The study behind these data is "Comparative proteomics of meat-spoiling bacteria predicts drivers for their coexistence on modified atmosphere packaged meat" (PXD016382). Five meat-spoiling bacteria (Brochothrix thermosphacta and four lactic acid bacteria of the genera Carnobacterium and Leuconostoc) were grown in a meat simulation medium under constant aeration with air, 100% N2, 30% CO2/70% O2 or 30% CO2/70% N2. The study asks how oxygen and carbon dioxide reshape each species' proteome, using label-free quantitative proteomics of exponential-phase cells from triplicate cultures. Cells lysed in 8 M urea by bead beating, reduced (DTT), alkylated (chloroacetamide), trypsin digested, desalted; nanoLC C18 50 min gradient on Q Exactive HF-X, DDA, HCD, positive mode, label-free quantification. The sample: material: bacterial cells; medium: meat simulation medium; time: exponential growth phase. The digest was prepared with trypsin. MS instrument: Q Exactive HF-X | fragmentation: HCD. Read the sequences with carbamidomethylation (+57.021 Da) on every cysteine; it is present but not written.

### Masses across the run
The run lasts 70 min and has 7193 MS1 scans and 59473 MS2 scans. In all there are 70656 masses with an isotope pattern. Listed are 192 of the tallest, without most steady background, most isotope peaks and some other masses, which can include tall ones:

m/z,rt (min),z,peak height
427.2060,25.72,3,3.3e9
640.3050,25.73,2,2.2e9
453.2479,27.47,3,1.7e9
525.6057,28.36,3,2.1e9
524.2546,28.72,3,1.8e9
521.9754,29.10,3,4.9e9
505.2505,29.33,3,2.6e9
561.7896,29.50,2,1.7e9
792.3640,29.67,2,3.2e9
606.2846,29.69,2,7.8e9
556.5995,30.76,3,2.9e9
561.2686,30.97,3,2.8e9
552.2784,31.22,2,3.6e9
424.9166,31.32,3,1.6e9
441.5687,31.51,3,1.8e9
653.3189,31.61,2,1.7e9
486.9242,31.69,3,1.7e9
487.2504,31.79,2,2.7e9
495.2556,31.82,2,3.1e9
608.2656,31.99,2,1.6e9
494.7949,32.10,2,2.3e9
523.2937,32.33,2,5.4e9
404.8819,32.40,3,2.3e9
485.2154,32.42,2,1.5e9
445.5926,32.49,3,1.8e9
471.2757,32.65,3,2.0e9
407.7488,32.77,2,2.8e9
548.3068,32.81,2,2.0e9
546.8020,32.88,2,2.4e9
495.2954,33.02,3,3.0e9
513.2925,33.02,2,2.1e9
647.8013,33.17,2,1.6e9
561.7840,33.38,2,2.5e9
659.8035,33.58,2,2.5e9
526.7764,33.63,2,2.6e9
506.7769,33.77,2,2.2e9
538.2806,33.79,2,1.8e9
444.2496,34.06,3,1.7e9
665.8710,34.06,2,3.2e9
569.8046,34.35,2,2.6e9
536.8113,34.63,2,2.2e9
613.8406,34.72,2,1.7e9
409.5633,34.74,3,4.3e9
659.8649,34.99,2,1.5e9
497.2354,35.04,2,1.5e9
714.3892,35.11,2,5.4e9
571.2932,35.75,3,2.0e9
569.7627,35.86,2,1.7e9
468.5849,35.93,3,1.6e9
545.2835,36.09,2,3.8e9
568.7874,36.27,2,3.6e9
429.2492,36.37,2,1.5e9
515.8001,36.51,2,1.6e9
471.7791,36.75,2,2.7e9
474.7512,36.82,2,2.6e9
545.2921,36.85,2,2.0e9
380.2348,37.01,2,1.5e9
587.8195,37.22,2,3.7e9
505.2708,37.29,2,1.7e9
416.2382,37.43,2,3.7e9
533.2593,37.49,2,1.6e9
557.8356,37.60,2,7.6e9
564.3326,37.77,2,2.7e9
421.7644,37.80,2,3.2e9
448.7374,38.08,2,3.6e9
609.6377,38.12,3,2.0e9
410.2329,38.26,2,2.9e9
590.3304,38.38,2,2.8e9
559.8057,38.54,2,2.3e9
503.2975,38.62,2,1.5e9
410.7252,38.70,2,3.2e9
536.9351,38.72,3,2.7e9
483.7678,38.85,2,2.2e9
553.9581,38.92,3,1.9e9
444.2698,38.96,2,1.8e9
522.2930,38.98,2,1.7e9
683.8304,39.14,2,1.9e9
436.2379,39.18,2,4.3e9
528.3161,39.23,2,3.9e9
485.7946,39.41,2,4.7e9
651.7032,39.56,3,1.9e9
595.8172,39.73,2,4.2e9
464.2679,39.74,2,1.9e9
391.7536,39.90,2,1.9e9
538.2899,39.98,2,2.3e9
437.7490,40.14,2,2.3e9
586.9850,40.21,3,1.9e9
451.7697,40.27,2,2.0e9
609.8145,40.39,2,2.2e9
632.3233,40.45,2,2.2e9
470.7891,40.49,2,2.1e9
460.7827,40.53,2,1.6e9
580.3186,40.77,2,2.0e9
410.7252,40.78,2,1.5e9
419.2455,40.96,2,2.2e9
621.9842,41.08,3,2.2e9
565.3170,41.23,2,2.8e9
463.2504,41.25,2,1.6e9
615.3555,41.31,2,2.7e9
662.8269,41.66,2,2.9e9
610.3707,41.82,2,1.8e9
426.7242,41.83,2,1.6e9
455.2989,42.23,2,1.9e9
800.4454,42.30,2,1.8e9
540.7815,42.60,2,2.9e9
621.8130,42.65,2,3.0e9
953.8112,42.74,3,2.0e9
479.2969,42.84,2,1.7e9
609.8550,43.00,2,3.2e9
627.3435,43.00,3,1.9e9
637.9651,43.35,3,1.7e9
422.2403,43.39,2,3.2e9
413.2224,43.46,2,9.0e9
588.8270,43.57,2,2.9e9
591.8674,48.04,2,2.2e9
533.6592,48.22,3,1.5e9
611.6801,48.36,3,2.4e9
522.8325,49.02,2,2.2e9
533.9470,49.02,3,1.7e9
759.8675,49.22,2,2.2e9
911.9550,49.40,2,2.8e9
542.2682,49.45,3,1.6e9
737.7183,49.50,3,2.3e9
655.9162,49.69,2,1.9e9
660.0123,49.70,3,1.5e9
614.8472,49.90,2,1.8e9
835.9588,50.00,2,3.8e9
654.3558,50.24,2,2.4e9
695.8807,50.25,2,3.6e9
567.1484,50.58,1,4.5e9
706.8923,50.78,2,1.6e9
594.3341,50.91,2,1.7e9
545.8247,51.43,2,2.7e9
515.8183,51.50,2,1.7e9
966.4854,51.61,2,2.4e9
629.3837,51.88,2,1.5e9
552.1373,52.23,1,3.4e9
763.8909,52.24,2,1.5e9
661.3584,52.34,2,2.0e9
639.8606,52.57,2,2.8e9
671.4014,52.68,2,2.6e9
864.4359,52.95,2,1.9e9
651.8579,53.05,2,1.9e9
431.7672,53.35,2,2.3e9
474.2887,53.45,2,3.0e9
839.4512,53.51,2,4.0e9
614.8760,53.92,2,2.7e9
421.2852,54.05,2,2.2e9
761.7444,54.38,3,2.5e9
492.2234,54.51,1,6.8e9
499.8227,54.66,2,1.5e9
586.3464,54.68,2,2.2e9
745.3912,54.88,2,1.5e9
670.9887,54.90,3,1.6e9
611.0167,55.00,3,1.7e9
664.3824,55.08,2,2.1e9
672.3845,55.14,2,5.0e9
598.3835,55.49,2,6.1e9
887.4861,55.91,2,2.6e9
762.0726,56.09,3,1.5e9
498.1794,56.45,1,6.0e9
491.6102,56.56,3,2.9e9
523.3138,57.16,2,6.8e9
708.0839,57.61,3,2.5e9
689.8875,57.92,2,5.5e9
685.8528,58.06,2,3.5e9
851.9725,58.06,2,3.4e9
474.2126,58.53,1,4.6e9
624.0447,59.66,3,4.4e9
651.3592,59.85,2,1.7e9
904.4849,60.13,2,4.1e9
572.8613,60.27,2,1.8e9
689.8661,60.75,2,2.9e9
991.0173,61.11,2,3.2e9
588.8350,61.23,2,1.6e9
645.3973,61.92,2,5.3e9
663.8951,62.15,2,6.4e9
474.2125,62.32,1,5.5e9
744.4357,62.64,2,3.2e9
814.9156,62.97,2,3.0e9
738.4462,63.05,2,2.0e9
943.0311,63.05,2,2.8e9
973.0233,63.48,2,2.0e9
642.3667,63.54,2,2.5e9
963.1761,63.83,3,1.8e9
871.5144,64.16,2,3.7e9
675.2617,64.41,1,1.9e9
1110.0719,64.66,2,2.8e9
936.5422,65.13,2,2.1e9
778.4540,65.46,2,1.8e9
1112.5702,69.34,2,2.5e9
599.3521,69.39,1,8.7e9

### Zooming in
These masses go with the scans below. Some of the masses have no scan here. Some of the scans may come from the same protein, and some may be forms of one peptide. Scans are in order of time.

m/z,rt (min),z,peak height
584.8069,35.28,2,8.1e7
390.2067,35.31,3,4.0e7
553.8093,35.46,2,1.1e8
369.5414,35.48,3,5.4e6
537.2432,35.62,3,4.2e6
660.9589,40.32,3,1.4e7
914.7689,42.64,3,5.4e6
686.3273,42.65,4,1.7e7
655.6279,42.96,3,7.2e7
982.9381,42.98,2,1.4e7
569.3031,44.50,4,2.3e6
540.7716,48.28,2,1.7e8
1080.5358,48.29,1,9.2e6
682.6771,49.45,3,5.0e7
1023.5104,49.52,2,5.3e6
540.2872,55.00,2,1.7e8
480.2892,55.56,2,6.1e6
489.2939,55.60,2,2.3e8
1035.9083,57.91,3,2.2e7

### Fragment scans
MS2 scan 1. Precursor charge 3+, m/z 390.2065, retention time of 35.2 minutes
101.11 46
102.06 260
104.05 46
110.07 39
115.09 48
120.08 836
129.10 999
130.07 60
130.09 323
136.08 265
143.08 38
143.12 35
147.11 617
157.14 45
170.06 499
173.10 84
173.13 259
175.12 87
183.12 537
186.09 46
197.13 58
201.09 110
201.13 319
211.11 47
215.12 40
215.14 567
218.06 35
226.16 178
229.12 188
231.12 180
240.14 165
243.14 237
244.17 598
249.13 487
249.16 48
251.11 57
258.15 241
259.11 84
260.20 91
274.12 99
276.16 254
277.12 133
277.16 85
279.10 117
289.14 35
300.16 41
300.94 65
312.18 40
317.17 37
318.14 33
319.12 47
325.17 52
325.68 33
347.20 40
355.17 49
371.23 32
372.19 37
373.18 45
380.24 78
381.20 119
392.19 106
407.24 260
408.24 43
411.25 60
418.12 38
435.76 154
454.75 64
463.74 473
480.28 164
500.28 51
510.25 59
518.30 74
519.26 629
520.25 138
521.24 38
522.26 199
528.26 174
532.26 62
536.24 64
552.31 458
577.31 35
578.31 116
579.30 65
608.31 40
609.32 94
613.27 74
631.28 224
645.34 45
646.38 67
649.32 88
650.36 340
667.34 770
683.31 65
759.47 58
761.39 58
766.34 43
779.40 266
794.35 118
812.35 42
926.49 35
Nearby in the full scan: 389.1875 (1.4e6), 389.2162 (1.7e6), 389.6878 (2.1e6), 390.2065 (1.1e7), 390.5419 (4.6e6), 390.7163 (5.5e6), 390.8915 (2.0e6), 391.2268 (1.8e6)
Fragment assignments: y1 +K 147.11, y2 +P 244.17, y4 +DY 522.26, y5 +K 650.36, y5^2 325.68, y6 +E 779.40, y7^2 +F 463.74, y8^2 +E 528.26, b2 +LE 243.14, y1-H2O 129.10, y1-NH3 130.09, y2-H2O 226.16, y5-NH3^2 317.17, y6-H2O 761.39, y6-H2O^2 381.20, y8-H2O^2 519.26, b3-H2O 372.19, b6-NH3^2 373.18, a2 215.14, internal-FEKD 520.25, internal-EKDY 536.24, K immonium 101.11, E immonium 102.06, F immonium 120.08, Y immonium 136.08
Leading candidate: LEFEKDYPK
P(correct): 0.99
From: Anaerobic ribonucleoside-triphosphate reductase (CKN69_08255, A0A7Z8CYQ0)

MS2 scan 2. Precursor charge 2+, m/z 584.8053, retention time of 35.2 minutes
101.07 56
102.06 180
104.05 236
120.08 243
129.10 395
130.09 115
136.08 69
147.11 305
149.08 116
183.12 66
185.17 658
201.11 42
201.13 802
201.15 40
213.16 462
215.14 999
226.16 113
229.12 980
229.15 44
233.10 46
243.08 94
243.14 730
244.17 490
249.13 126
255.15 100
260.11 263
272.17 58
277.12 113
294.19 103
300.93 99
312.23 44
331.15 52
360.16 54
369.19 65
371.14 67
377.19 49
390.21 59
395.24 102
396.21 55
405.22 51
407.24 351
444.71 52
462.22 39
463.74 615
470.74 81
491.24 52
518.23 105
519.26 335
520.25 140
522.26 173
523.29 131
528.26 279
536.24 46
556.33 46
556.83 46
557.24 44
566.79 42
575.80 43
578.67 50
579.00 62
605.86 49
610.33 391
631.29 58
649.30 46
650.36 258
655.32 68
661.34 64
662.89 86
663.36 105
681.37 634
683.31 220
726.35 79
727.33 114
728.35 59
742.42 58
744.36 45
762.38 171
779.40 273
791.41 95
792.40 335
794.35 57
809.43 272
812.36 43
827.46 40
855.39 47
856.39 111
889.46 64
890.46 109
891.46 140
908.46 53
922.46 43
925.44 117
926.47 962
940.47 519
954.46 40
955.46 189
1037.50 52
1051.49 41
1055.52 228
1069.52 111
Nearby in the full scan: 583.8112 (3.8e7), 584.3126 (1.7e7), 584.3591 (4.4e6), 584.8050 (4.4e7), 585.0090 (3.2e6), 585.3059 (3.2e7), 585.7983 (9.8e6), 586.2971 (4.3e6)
The same neutral mass as scan 1, in a different charge state and at about the same time. Recurring here: that scan's b2, y1, y2, y4, y5, y6, y7^2 and y8^2.
Fragment assignments: y1 +K 147.11, y2 +P 244.17, y3 +Y 407.24, y4 +D 522.26, y5 +K 650.36, y6 +E 779.40, y7 +F 926.47, y7^2 463.74, y8 +E 1055.52, y8^2 528.26, b2 +LE 243.14, b3 +F 390.21, b6 +EKD 762.38, b7 +Y 925.44, y1-H2O 129.10, y1-NH3 130.09, y2-H2O 226.16, y7-H2O 908.46, y8-H2O 1037.50, y8-H2O^2 519.26, b6-H2O 744.36, a2 215.14, parent-H2O^2 575.80, internal-FEK 405.22, internal-FEKD 520.25, internal-EKDY 536.24, E immonium 102.06, F immonium 120.08, Y immonium 136.08
Leading candidate: LEFEKDYPK
P(correct): 0.99
From: Anaerobic ribonucleoside-triphosphate reductase (CKN69_08255, A0A7Z8CYQ0)

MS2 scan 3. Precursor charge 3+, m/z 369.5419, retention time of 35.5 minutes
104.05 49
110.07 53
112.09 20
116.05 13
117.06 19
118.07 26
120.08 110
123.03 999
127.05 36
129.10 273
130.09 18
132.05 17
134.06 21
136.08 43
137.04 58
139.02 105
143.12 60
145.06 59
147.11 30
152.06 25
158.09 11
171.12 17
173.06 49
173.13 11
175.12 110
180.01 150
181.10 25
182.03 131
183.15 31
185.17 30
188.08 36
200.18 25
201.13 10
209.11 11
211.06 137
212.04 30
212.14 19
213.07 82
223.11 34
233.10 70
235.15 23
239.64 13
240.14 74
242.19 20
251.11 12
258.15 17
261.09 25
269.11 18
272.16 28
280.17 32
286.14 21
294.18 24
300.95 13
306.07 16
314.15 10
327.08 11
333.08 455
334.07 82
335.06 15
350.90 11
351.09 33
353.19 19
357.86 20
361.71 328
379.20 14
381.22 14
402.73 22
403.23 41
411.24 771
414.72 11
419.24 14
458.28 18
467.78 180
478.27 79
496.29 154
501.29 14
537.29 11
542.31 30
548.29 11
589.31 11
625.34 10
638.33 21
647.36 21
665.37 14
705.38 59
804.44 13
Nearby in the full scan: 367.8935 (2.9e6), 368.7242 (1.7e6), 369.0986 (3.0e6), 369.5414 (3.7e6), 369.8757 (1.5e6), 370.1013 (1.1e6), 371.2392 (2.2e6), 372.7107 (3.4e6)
Fragment assignments: y1 +R 175.12, y3 +VE 403.23, y4^2 +R 280.17, y5^2 +Y 361.71, y6^2 +V 411.24, y7^2 +L 467.78, y8^2 +G 496.29, b2 +DG 173.06, b3 +L 286.14, y1-NH3 158.09, y4-NH3 542.31, y5-NH3 705.38, y5-NH3^2 353.19, y6-NH3 804.44, y6-NH3^2 402.73, a2 145.06, a3 258.15, internal-VYR 419.24, internal-YRVE 548.29, R-NH3 immonium 112.09, Y immonium 136.08
Leading candidate: DGLVYRVER
P(correct): 0.99
From: Anaerobic ribonucleoside-triphosphate reductase (CKN69_08255, A0A7Z8CYQ0)

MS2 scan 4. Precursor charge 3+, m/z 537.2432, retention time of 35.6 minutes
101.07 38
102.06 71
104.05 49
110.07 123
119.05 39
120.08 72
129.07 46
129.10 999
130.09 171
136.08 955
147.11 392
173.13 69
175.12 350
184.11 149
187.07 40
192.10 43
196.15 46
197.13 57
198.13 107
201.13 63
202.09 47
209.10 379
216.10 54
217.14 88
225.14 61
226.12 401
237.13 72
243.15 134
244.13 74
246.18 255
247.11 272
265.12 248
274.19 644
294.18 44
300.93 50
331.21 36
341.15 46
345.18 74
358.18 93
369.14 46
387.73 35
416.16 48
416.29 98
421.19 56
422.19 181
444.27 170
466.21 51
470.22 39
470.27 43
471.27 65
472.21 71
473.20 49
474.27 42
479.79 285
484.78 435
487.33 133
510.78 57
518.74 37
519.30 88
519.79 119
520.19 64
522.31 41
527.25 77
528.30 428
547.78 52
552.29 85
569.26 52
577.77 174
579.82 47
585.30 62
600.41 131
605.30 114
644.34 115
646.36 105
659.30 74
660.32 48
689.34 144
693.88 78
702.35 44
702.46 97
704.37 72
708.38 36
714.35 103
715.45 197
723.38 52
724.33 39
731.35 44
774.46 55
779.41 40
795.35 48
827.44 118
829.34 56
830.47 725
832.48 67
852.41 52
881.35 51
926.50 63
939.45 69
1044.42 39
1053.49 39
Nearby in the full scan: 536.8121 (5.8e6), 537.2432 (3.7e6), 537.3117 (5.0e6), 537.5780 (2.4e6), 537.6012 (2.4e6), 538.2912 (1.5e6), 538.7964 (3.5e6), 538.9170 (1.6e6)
Fragment assignments: y1 +R 175.12, y2 +V 274.19, y4 +YD 552.29, y5 +H 689.34, y5^2 345.18, y6 +Y 852.41, y7 +S 939.45, y7^2 470.22, y8 +N 1053.49, y8^2 527.25, y9^2 +T 577.77, y10^2 +Y 659.30, y8-NH3^2 518.74, y9-NH3^2 569.26, a1 102.06, a2 265.12, internal-HYD 416.16, H immonium 110.07, Y immonium 136.08
Leading candidate: EYYTNSYHYDVR
P(correct): 0.99
From: Anaerobic ribonucleoside-triphosphate reductase (CKN69_08255, A0A7Z8CYQ0)
Likely co-fragmented peptide: NKDDIAGIVK/2 at m/z 536.81, with y1 147.11, b2 243.15, y2 246.18, b3 358.18, y4 416.29, b4 473.20, y5 487.33, y6 600.41, b7 714.35, b8 827.44, y8 830.47, b9 926.50

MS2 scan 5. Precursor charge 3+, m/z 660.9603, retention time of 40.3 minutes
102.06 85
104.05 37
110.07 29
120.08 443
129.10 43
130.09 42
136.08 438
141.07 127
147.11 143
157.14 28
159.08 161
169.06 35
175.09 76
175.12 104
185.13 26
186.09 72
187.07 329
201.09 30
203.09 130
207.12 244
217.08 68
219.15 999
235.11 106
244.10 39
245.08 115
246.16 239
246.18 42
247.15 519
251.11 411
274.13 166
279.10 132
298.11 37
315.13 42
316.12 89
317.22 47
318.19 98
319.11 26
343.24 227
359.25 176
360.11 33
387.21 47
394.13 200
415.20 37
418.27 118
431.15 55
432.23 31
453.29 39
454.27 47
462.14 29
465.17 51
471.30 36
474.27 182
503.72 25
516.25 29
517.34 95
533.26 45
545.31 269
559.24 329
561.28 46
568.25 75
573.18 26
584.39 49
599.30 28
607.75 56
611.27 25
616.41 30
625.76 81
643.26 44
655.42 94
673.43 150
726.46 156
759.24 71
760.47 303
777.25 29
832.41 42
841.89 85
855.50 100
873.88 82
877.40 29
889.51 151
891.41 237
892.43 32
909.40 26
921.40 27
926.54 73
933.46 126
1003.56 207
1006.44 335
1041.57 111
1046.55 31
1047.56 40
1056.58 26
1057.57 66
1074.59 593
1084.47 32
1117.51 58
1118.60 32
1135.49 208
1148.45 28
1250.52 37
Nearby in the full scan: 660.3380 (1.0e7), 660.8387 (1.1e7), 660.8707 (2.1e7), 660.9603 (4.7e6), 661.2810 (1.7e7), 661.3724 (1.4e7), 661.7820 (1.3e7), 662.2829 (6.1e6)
Fragment assignments: y1 +R 175.12, y4 +PNM[+15.9949] 533.26, y14^2 873.88, y15^2 +A 909.40, b2 +YA 235.11, y7-CH4SO 921.40, y8-CH4SO 1084.47, y14-CH4SO^2 841.89, y15-CH4SO^2 877.40, a2 207.12, E immonium 102.06, M immonium 104.05, H immonium 110.07, F immonium 120.08, Y immonium 136.08
Leading candidate: YASGGFIHYCEYPNM[+15.9949]R
P(correct): 0.90
From: Anaerobic ribonucleoside-triphosphate reductase (CKN69_08255, A0A7Z8CYQ0)
Likely co-fragmented peptide: FVANESGVVTAVK/2 at m/z 660.87, with y1 147.11, y2 246.18, b2 247.15, y3 317.22, b3 318.19, y4 418.27, b4 432.23, y5 517.34, b5 561.28, y6 616.41, y7 673.43, y8 760.47, y9 889.51, y10 1003.56, y11 1074.59

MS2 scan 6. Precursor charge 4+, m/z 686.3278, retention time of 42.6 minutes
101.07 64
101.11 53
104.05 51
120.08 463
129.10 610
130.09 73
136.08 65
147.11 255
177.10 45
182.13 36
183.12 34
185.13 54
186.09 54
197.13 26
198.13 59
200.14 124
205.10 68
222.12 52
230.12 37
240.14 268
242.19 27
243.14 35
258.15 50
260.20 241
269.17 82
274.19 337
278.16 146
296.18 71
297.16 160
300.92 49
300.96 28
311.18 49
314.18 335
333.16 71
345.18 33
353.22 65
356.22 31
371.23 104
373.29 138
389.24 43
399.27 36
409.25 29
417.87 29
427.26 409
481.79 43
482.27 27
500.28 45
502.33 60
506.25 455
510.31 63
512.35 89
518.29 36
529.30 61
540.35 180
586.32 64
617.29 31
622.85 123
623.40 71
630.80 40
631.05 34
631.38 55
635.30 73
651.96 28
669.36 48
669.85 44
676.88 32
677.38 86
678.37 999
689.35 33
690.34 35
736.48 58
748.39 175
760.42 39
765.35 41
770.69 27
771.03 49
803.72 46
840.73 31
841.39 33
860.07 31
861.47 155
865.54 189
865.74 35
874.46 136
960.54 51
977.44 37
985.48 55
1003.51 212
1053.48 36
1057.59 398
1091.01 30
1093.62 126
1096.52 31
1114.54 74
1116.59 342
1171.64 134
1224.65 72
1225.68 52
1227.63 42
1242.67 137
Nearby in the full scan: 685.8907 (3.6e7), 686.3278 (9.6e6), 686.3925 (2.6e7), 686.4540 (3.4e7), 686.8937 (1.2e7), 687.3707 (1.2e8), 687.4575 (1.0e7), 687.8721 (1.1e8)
Fragment assignments: y2 +VR 274.19, y5 +HYD 689.35, y5^2 345.18, y8 +NSY 1053.48, y15^2 977.44, y15^3 651.96, y17^2 +NI 1091.01, y18^3 +E 770.69, y19^3 +V 803.72, b2 +FG 205.10, b3 +Q 333.16, a2 177.10, Q immonium 101.07, K immonium 101.11, F immonium 120.08, Y immonium 136.08, y18^3+i 771.03
Leading candidate: FGQVENITDKEYYTNSYHYDVR via the M+1 peak
P(correct): 0.30
Close rivals: other (0.70)
From: Anaerobic ribonucleoside-triphosphate reductase (CKN69_08255, A0A7Z8CYQ0), if the peptide is right

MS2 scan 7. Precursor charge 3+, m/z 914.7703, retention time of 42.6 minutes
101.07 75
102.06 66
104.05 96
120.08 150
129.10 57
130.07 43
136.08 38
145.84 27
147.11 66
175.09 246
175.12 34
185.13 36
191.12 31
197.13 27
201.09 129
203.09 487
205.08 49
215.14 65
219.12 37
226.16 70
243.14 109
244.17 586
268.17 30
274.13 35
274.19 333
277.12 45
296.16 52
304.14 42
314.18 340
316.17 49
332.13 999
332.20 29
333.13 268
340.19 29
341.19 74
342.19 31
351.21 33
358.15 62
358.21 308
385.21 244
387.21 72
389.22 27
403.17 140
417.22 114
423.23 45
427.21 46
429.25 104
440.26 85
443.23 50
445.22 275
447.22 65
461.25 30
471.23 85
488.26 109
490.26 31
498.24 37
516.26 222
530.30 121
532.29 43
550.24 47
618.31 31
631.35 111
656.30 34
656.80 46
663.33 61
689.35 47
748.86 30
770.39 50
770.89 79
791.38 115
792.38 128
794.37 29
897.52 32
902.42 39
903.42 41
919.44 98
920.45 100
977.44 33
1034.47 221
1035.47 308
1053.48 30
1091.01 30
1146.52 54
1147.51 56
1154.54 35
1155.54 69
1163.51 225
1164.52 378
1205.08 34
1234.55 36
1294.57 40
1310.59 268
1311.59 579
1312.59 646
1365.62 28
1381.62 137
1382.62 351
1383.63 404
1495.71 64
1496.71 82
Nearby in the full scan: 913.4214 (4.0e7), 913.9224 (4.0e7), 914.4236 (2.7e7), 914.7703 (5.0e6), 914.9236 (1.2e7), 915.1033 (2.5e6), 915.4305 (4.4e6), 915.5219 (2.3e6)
Fragment assignments: y1 +R 175.12, y2 +V 274.19, y3 +D 389.22, y5 +HY 689.35, y8 +NSY 1053.48, y9 +T 1154.54, y15^2 977.44, y17^2 +NI 1091.01, y18^2 +E 1155.54, y19^2 +V 1205.08, b13^2 794.37, b20^2 1234.55, y8-H2O 1035.47, y18-H2O^2 1146.52, b7-H2O 770.39, Q immonium 101.07, E immonium 102.06, F immonium 120.08, Y immonium 136.08
Leading candidate: FGQVENITDKEYYTNSYHYDVR via the M+1 peak
P(correct): 0.60
Close rivals: other (0.40)
From: Anaerobic ribonucleoside-triphosphate reductase (CKN69_08255, A0A7Z8CYQ0), if the peptide is right

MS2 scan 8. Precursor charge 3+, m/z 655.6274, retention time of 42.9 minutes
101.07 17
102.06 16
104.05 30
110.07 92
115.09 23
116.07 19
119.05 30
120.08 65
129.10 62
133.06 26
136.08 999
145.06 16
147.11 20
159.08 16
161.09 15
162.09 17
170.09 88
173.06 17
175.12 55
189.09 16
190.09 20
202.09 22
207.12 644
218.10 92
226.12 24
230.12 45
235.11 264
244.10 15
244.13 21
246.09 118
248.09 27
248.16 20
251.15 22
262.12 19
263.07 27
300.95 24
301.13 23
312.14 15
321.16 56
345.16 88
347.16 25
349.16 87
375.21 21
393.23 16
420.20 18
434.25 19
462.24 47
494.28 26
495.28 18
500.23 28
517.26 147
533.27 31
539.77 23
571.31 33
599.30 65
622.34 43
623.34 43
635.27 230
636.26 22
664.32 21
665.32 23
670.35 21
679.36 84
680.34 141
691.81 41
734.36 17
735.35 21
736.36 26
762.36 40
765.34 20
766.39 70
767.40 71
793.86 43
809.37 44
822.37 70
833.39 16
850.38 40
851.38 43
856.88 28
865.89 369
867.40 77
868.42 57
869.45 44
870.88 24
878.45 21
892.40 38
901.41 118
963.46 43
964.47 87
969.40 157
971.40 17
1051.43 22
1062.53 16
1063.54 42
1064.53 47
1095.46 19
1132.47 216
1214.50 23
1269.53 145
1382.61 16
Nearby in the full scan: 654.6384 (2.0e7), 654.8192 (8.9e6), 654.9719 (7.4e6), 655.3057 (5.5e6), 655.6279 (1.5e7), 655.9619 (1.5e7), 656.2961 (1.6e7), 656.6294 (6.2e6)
Relative to scan 5, the neutral mass is about 16.00 Da lighter. The peaks in common include scan 5's b2 and y1. Shifted by that mass, divided by the ion's charge: scan 5's y4 to 517.26, y14^2 to 865.89, y15^2 to 901.41.
Fragment assignments: y1 +R 175.12, y4 +PNM 517.26, y6 +EY 809.37, y7 +C 969.40, y8 +Y 1132.47, y9 +H 1269.53, y9^2 635.27, y10 +I 1382.61, y10^2 691.81, y11^2 +F 765.34, y12^2 +G 793.86, y13^2 +G 822.37, y14^2 +S 865.89, y15^2 +A 901.41, b2 +YA 235.11, y4-NH3 500.23, y14-H2O^2 856.88, y15-H2O^2 892.40, a2 207.12, internal-SG 145.06, internal-AS 159.08, internal-SGG 202.09, internal-IH 251.15, internal-GGF 262.12, internal-HY 301.13, internal-SGGF 349.16, internal-GGFI 375.21, E immonium 102.06, M immonium 104.05, H immonium 110.07, F immonium 120.08, Y immonium 136.08
Leading candidate: YASGGFIHYCEYPNMR
P(correct): 0.99
From: Anaerobic ribonucleoside-triphosphate reductase (CKN69_08255, A0A7Z8CYQ0)
Likely co-fragmented peptide: NMVLDAMASNNK/2 at m/z 654.32, with y1 147.11, b2 246.09, b3 345.16, y4 462.24, y5 533.27, y6 664.32, y7 735.35, y8 850.38, y9 963.46

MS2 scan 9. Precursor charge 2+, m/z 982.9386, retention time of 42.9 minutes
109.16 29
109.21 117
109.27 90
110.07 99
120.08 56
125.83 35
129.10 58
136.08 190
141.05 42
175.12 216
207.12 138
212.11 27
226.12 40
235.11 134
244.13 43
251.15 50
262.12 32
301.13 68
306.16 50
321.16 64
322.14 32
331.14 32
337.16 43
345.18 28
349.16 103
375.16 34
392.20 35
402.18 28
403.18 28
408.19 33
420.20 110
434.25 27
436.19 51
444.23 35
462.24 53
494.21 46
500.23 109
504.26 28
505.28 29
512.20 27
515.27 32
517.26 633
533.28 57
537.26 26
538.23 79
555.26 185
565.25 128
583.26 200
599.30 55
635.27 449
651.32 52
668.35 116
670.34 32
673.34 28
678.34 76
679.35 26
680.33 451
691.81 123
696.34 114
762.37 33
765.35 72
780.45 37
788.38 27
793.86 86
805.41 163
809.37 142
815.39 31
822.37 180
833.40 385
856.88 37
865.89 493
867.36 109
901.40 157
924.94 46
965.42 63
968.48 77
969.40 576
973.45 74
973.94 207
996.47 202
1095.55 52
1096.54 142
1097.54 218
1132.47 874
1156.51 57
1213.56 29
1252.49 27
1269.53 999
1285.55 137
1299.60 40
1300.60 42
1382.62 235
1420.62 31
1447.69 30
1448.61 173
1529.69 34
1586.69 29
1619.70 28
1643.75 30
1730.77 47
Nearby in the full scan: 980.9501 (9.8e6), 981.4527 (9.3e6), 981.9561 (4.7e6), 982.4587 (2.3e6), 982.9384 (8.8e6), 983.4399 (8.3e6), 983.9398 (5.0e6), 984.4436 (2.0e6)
Same neutral mass as scan 8, at another charge and at about the same time. The peaks in common include scan 8's y9^2, y10, y10^2, y11^2, y12^2, y13^2, y14^2 and y15^2.
Fragment assignments: y1 +R 175.12, y2 +M 306.16, y4 +PN 517.26, y5 +Y 680.33, y6 +E 809.37, y7 +C 969.40, y8 +Y 1132.47, y9 +H 1269.53, y9^2 635.27, y10 +I 1382.62, y10^2 691.81, y11 +F 1529.69, y11^2 765.35, y12^2 +G 793.86, y13^2 +G 822.37, y14 +S 1730.77, y14^2 865.89, y15^2 +A 901.40, b2 +YA 235.11, b3 +S 322.14, b5 +GG 436.19, b6 +F 583.26, b7 +I 696.34, b8 +H 833.40, b9 +Y 996.47, b10 +C 1156.51, b11 +E 1285.55, b12 +Y 1448.61, y3-NH3 403.18, y4-NH3 500.23, y14-H2O^2 856.88, b6-H2O 565.25, b7-H2O 678.34, b8-H2O 815.39, a2 207.12, a5 408.19, a6 555.26, a7 668.35, a8 805.41, a9 968.48, a12 1420.62, parent-H2O^2 973.94, internal-PN 212.11, internal-IH 251.15, internal-GGF 262.12, internal-HY 301.13, internal-SGGF 349.16, H immonium 110.07, F immonium 120.08, Y immonium 136.08
Leading candidate: YASGGFIHYCEYPNMR
P(correct): 0.99
From: Anaerobic ribonucleoside-triphosphate reductase (CKN69_08255, A0A7Z8CYQ0)

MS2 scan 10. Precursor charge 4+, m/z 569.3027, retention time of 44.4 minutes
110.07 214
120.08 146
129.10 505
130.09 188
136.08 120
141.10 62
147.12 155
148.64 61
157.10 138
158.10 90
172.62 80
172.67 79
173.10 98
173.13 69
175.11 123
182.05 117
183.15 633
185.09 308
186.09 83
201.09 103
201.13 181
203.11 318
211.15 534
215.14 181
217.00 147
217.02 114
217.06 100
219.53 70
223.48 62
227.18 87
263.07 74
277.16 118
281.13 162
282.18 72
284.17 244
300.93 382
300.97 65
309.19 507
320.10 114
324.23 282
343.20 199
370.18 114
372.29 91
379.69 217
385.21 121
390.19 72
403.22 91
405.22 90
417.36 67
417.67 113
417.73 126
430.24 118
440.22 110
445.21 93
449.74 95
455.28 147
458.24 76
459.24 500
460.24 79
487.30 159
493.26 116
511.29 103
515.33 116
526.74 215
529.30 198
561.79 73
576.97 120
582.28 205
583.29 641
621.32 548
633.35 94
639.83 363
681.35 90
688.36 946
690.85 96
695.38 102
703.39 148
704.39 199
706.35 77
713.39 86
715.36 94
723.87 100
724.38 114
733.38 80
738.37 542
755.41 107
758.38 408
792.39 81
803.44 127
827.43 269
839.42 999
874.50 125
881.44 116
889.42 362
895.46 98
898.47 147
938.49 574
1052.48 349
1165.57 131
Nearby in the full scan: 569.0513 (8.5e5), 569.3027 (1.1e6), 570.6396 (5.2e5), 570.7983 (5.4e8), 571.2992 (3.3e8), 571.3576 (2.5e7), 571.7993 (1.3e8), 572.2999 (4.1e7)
Fragment assignments: y4 493.26, y6 +GA 621.32, y7 +H 758.38, y7^2 379.69, y8 +M 889.42, y8^2 445.21, y9 +Y 1052.48, y9^2 526.74, y10 +L 1165.57, y10^2 583.29, y11^2 +I 639.83, y12^2 +P 688.36, y12^3 459.24, y13^2 +A 723.87, b5 529.30, b7 +PS 713.39, b8 +N 827.43, b9 +A 898.47, b9^2 449.74, y1-NH3 158.10, y13-NH3^2 715.36, b2-NH3 211.15, b5-H2O 511.29, b7-H2O 695.38, b8-H2O^2 405.22, b9-NH3 881.44, internal-API 282.18, internal-PIL 324.23, internal-PSNA 370.18, internal-KEAT 430.24, internal-PILY 487.30, H immonium 110.07, F immonium 120.08, Y immonium 136.08, y13^2+i 724.38
Leading candidate: VKEATPSNAPILYMHGAFGNR via the M+1 peak
P(correct): 0.99
From: Anaerobic ribonucleoside-triphosphate reductase (CKN69_08255, A0A7Z8CYQ0)

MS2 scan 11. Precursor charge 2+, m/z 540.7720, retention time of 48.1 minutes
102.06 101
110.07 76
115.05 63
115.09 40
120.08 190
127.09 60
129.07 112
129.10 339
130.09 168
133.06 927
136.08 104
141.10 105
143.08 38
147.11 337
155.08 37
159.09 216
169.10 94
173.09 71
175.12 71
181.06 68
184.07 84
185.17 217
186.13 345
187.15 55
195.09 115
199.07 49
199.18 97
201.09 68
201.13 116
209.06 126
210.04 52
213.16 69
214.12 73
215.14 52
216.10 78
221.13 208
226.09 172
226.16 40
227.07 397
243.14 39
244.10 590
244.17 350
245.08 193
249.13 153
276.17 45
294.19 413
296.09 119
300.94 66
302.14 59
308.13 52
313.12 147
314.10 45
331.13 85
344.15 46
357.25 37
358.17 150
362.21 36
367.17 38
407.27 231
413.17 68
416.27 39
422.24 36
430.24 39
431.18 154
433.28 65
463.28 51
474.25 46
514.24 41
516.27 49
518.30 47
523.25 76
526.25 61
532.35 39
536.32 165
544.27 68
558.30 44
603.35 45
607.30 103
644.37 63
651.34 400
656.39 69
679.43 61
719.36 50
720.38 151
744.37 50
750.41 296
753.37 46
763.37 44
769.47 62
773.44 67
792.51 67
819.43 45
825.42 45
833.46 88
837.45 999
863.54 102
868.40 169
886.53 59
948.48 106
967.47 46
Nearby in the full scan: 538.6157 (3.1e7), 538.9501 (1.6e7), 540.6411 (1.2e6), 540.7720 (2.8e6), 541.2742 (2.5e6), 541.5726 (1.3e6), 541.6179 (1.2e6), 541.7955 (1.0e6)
Fragment assignments: y1 +K 147.11, y2 +F 294.19, y3 +L 407.27, y4 +E 536.32, y5 +D 651.34, y6 +V 750.41, y7 +S 837.45, b2 +DQ 244.10, b3 +S 331.13, y1-H2O 129.10, y1-NH3 130.09, y2-H2O 276.17, y4-H2O 518.30, y8-NH3 948.48, y8-H2O^2 474.25, b2-H2O 226.09, b2-NH3 227.07, b3-H2O 313.12, b3-NH3 314.10, b4-NH3 413.17, a2 216.10, internal-SVD 302.14, internal-VDE 344.15, internal-DEL 358.17, internal-SVDE 431.18, E immonium 102.06, F immonium 120.08
Leading candidate: DQSVDELFK
P(correct): 0.99
From: Anaerobic ribonucleoside-triphosphate reductase (CKN69_08255, A0A7Z8CYQ0)
Likely co-fragmented peptide: NVAEDGGIALFVGTKK/3 at m/z 540.31, with b2 214.12, y4 433.28, y5 532.35, y6 679.43, y7 792.51, y8 863.54

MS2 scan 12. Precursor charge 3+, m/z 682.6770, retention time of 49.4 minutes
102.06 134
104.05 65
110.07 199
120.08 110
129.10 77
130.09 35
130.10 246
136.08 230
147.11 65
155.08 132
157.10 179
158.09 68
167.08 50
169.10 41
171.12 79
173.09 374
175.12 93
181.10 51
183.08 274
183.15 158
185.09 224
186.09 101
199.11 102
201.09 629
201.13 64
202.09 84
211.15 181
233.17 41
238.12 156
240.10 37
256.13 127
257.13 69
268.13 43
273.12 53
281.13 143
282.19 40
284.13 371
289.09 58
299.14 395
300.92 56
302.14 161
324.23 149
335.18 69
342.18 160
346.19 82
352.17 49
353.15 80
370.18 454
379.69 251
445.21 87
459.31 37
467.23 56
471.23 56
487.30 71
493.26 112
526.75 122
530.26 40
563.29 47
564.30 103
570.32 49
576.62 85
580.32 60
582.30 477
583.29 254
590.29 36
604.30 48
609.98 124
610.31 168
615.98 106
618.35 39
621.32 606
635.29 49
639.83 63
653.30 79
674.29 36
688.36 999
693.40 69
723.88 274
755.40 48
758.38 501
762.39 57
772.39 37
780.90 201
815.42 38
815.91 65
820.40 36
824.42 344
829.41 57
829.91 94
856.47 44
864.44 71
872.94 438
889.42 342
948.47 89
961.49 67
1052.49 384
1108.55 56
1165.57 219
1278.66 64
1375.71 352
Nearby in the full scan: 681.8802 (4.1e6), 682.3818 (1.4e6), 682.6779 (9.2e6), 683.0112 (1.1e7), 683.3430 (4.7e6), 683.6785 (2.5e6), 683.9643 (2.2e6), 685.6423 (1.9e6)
Fragment assignments: y1 +R 175.12, y3 +GN 346.19, y4 +F 493.26, y6 +GA 621.32, y7 +H 758.38, y7^2 379.69, y8 +M 889.42, y8^2 445.21, y9 +Y 1052.49, y9^2 526.75, y10 +L 1165.57, y10^2 583.29, y11 +I 1278.66, y11^2 639.83, y12 +P 1375.71, y12^2 688.36, y13^2 +A 723.88, y14^2 +N 780.90, y15^2 +S 824.42, y16^2 +P 872.94, y16^3 582.30, y17^3 +T 615.98, b2 +EA 201.09, b3 +T 302.14, y1-NH3 158.09, y14-NH3^2 772.39, y15-H2O^2 815.42, y15-NH3^2 815.91, b2-H2O 183.08, b3-H2O 284.13, b7-H2O 653.30, a1 102.06, a2 173.09, internal-PS-CO 157.10, internal-PS-H2O 167.08, internal-AP 169.10, internal-TP-CO 171.12, internal-TP-H2O 181.10, internal-PI-CO 183.15, internal-PS 185.09, internal-NA 186.09, internal-TP 199.11, internal-SN 202.09, internal-PI 211.15, internal-SNA 273.12, internal-PSN-H2O 281.13, internal-API 282.19, internal-PSN 299.14, internal-PIL 324.23, internal-PSNA 370.18, internal-PSNAP 467.23, internal-PILY 487.30, internal-PSNAPI 580.32, internal-PILYMH 755.40, M immonium 104.05, H immonium 110.07, F immonium 120.08, Y immonium 136.08
Leading candidate: EATPSNAPILYMHGAFGNR
P(correct): 0.99
From: Anaerobic ribonucleoside-triphosphate reductase (CKN69_08255, A0A7Z8CYQ0)

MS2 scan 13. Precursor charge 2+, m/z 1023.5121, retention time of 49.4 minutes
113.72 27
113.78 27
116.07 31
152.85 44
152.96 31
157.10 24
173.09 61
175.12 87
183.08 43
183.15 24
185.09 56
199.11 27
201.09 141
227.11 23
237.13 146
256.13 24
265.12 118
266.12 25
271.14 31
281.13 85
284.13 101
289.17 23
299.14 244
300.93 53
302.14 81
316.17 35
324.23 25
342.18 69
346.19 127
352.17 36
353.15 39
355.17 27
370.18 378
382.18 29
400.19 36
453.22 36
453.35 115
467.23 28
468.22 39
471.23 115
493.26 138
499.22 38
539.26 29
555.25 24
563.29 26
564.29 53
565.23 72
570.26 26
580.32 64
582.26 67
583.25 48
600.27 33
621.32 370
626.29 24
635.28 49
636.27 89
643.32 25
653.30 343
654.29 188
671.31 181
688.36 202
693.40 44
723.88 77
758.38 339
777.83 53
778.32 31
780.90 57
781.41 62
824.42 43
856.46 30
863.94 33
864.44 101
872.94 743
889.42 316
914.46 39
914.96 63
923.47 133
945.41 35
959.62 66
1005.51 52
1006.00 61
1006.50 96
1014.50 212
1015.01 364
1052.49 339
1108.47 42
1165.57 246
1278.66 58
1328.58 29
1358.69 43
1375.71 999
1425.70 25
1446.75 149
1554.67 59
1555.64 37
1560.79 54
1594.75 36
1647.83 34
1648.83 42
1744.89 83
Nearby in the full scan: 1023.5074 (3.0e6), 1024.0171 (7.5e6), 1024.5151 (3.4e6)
The same neutral mass as scan 12, at another charge and at about the same time. Shared peaks include scan 12's y10, y11, y12, y12^2, y13^2, y14^2, y15^2 and y16^2.
Fragment assignments: y1 +R 175.12, y2 +N 289.17, y3 +G 346.19, y4 +F 493.26, y5 +A 564.29, y6 +G 621.32, y7 +H 758.38, y8 +M 889.42, y9 +Y 1052.49, y10 +L 1165.57, y11 +I 1278.66, y12 +P 1375.71, y12^2 688.36, y13 +A 1446.75, y13^2 723.88, y14 +N 1560.79, y14^2 780.90, y15 +S 1647.83, y15^2 824.42, y16 +P 1744.89, y16^2 872.94, y17^2 +T 923.47, b2 +EA 201.09, b3 +T 302.14, b6 +PSN 600.27, b7 +A 671.31, b13 1425.70, y12-NH3 1358.69, y16-H2O^2 863.94, y16-NH3^2 864.44, y17-H2O^2 914.46, y17-NH3^2 914.96, b2-H2O 183.08, b3-H2O 284.13, b5-H2O 468.22, b6-H2O 582.26, b6-NH3 583.25, b7-H2O 653.30, a2 173.09, a7 643.32, parent-H2O^2 1014.50, parent-NH3^2 1015.01, internal-PS-CO 157.10, internal-PS 185.09, internal-TP 199.11, internal-PSN-H2O 281.13, internal-PSN 299.14, internal-PIL 324.23, internal-PSNA 370.18, internal-TPSN 400.19, internal-PSNAP 467.23, internal-PSNAPI 580.32, y14^2+i 781.41, y15+i 1648.83
Leading candidate: EATPSNAPILYMHGAFGNR
P(correct): 0.99
From: Anaerobic ribonucleoside-triphosphate reductase (CKN69_08255, A0A7Z8CYQ0)

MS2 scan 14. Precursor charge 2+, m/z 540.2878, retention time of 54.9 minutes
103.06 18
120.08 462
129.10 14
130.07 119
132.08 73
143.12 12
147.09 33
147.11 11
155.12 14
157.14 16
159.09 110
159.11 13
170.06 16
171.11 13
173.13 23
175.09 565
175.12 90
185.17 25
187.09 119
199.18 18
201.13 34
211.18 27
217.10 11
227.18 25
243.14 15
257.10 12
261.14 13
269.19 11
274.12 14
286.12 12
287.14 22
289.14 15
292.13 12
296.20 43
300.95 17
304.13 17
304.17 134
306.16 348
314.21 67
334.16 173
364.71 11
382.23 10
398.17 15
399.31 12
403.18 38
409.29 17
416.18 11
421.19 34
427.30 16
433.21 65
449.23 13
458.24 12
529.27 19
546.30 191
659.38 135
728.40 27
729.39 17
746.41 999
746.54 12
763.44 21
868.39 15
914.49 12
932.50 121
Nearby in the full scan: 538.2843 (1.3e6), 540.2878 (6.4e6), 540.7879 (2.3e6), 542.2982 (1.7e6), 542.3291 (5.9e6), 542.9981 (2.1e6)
Fragment assignments: y1 +R 175.12, y2 +E 304.17, y3 +E 433.21, y4 +L 546.30, y5 +I 659.38, y6 +S 746.41, y7 +W 932.50, b2 +FW 334.16, b3 +S 421.19, y2-NH3 287.14, y3-NH3 416.18, y4-NH3 529.27, y6-H2O 728.40, y6-NH3 729.39, y6-H2O^2 364.71, y7-H2O 914.49, y7-NH3^2 458.24, b3-H2O 403.18, a2 306.16, internal-SI-CO 173.13, internal-IL-CO 199.18, internal-SI 201.13, internal-IL 227.18, internal-LE 243.14, internal-WS 274.12, internal-SIL-H2O 296.20, internal-SIL 314.21, F immonium 120.08, W immonium 159.09
Leading candidate: FWSILEER
P(correct): 0.99
From: Anaerobic ribonucleoside-triphosphate reductase (CKN69_08255, A0A7Z8CYQ0)

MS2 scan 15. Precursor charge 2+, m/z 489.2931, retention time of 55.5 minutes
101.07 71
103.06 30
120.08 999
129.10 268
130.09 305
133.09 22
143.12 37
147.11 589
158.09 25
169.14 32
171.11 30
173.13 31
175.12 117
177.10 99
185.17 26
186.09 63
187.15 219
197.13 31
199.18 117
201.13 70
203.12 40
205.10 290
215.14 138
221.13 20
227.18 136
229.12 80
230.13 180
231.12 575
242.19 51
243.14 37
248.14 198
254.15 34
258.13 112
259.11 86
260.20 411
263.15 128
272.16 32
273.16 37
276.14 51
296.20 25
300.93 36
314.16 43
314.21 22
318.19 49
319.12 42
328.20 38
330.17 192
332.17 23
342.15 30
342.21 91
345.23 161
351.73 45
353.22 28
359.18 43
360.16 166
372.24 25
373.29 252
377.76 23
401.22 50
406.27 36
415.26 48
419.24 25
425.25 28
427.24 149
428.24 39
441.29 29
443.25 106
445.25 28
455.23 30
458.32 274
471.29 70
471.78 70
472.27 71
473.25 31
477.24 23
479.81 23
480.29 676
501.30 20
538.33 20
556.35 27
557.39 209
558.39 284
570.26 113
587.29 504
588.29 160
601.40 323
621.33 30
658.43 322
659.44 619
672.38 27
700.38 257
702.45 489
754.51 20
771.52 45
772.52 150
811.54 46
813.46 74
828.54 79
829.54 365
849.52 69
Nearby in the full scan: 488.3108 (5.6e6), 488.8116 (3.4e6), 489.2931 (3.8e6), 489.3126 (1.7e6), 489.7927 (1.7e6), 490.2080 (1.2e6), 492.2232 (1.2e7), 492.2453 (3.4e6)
Fragment assignments: y1 +K 147.11, y2 +L 260.20, y3 +I 373.29, y5 +LD 601.40, y6 +T 702.45, y6^2 351.73, y7 +F 849.52, b2 +QF 276.14, y1-H2O 129.10, y1-NH3 130.09, y2-H2O 242.19, y4-NH3 471.29, b2-H2O 258.13, b2-NH3 259.11, b3-H2O 359.18, b3-NH3 360.16, b4-H2O 472.27, b4-NH3 473.25, b5-H2O 587.29, b6-H2O 700.38, b7-H2O 813.46, a1 101.07, a2 248.14, parent-H2O^2 480.29, internal-TL-CO 187.15, internal-TL-H2O 197.13, internal-IL-CO 199.18, internal-LD-CO 201.13, internal-TL 215.14, internal-IL 227.18, internal-LD 229.12, internal-TLD 330.17, internal-LDI 342.21, internal-TLDI 443.25, internal-FTLD 477.24, F immonium 120.08
Leading candidate: QFTLDILK
P(correct): 0.99
From: Anaerobic ribonucleoside-triphosphate reductase (CKN69_08255, A0A7Z8CYQ0)
Likely co-fragmented peptide: FGLTVIGIR/2 at m/z 488.31, with y1 175.12, b2 205.10, b3 318.19, y3 345.23, y4 458.32, y5 557.39, y6 658.43, y7 771.52, y8 828.54

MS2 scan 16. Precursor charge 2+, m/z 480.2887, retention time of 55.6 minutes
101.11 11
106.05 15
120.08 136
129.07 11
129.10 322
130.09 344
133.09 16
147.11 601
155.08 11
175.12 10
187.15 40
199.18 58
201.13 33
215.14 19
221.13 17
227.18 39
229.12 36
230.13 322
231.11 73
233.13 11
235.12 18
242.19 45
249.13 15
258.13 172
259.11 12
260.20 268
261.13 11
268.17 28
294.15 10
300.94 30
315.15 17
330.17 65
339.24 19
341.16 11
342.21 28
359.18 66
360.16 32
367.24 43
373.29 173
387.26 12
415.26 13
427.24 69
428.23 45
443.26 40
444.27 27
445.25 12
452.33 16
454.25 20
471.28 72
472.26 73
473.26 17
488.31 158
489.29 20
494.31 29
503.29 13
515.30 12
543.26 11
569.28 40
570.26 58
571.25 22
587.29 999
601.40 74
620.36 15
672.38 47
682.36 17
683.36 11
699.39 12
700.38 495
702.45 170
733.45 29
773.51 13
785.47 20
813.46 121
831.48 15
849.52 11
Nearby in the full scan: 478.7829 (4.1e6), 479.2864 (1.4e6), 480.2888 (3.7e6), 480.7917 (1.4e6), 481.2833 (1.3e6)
Fragment assignments: -
Leading candidate: no peptide assigned

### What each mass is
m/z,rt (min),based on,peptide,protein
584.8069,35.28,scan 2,LEFEKDYPK,Anaerobic ribonucleoside-triphosphate reductase (A0A7Z8CYQ0)
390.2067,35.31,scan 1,LEFEKDYPK,Anaerobic ribonucleoside-triphosphate reductase (A0A7Z8CYQ0)
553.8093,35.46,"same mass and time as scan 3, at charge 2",DGLVYRVER,Anaerobic ribonucleoside-triphosphate reductase (A0A7Z8CYQ0)
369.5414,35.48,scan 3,DGLVYRVER,Anaerobic ribonucleoside-triphosphate reductase (A0A7Z8CYQ0)
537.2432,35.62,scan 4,EYYTNSYHYDVR,Anaerobic ribonucleoside-triphosphate reductase (A0A7Z8CYQ0)
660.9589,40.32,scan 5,YASGGFIHYCEYPNM[+15.9949]R,Anaerobic ribonucleoside-triphosphate reductase (A0A7Z8CYQ0)
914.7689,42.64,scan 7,FGQVENITDKEYYTNSYHYDVR via the M+1 peak (uncertain),"Anaerobic ribonucleoside-triphosphate reductase (A0A7Z8CYQ0), if the peptide is right"
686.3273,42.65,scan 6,FGQVENITDKEYYTNSYHYDVR via the M+1 peak (only a guess),"Anaerobic ribonucleoside-triphosphate reductase (A0A7Z8CYQ0), if the peptide is right"
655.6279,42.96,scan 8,YASGGFIHYCEYPNMR,Anaerobic ribonucleoside-triphosphate reductase (A0A7Z8CYQ0)
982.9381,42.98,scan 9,YASGGFIHYCEYPNMR,Anaerobic ribonucleoside-triphosphate reductase (A0A7Z8CYQ0)
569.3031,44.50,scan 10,VKEATPSNAPILYMHGAFGNR via the M+1 peak,Anaerobic ribonucleoside-triphosphate reductase (A0A7Z8CYQ0)
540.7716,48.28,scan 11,DQSVDELFK,Anaerobic ribonucleoside-triphosphate reductase (A0A7Z8CYQ0)
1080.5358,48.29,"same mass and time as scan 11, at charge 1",DQSVDELFK,Anaerobic ribonucleoside-triphosphate reductase (A0A7Z8CYQ0)
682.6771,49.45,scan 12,EATPSNAPILYMHGAFGNR,Anaerobic ribonucleoside-triphosphate reductase (A0A7Z8CYQ0)
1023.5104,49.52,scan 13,EATPSNAPILYMHGAFGNR,Anaerobic ribonucleoside-triphosphate reductase (A0A7Z8CYQ0)
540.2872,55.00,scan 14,FWSILEER,Anaerobic ribonucleoside-triphosphate reductase (A0A7Z8CYQ0)
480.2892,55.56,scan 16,unlabelled,-
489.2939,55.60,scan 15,QFTLDILK,Anaerobic ribonucleoside-triphosphate reductase (A0A7Z8CYQ0)
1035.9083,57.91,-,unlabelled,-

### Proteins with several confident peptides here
- Scans 1, 2, 3, 4, 5, 8, 9, 10, 11, 12, 13, 14 and 15: 9 peptides of Anaerobic ribonucleoside-triphosphate reductase (CKN69_08255, A0A7Z8CYQ0). These scans cover residues 451-458, 464-493, 497-505, 538-545, 594-605 and 614-638 of its 730 residues. Scans 6 and 7 may belong here too.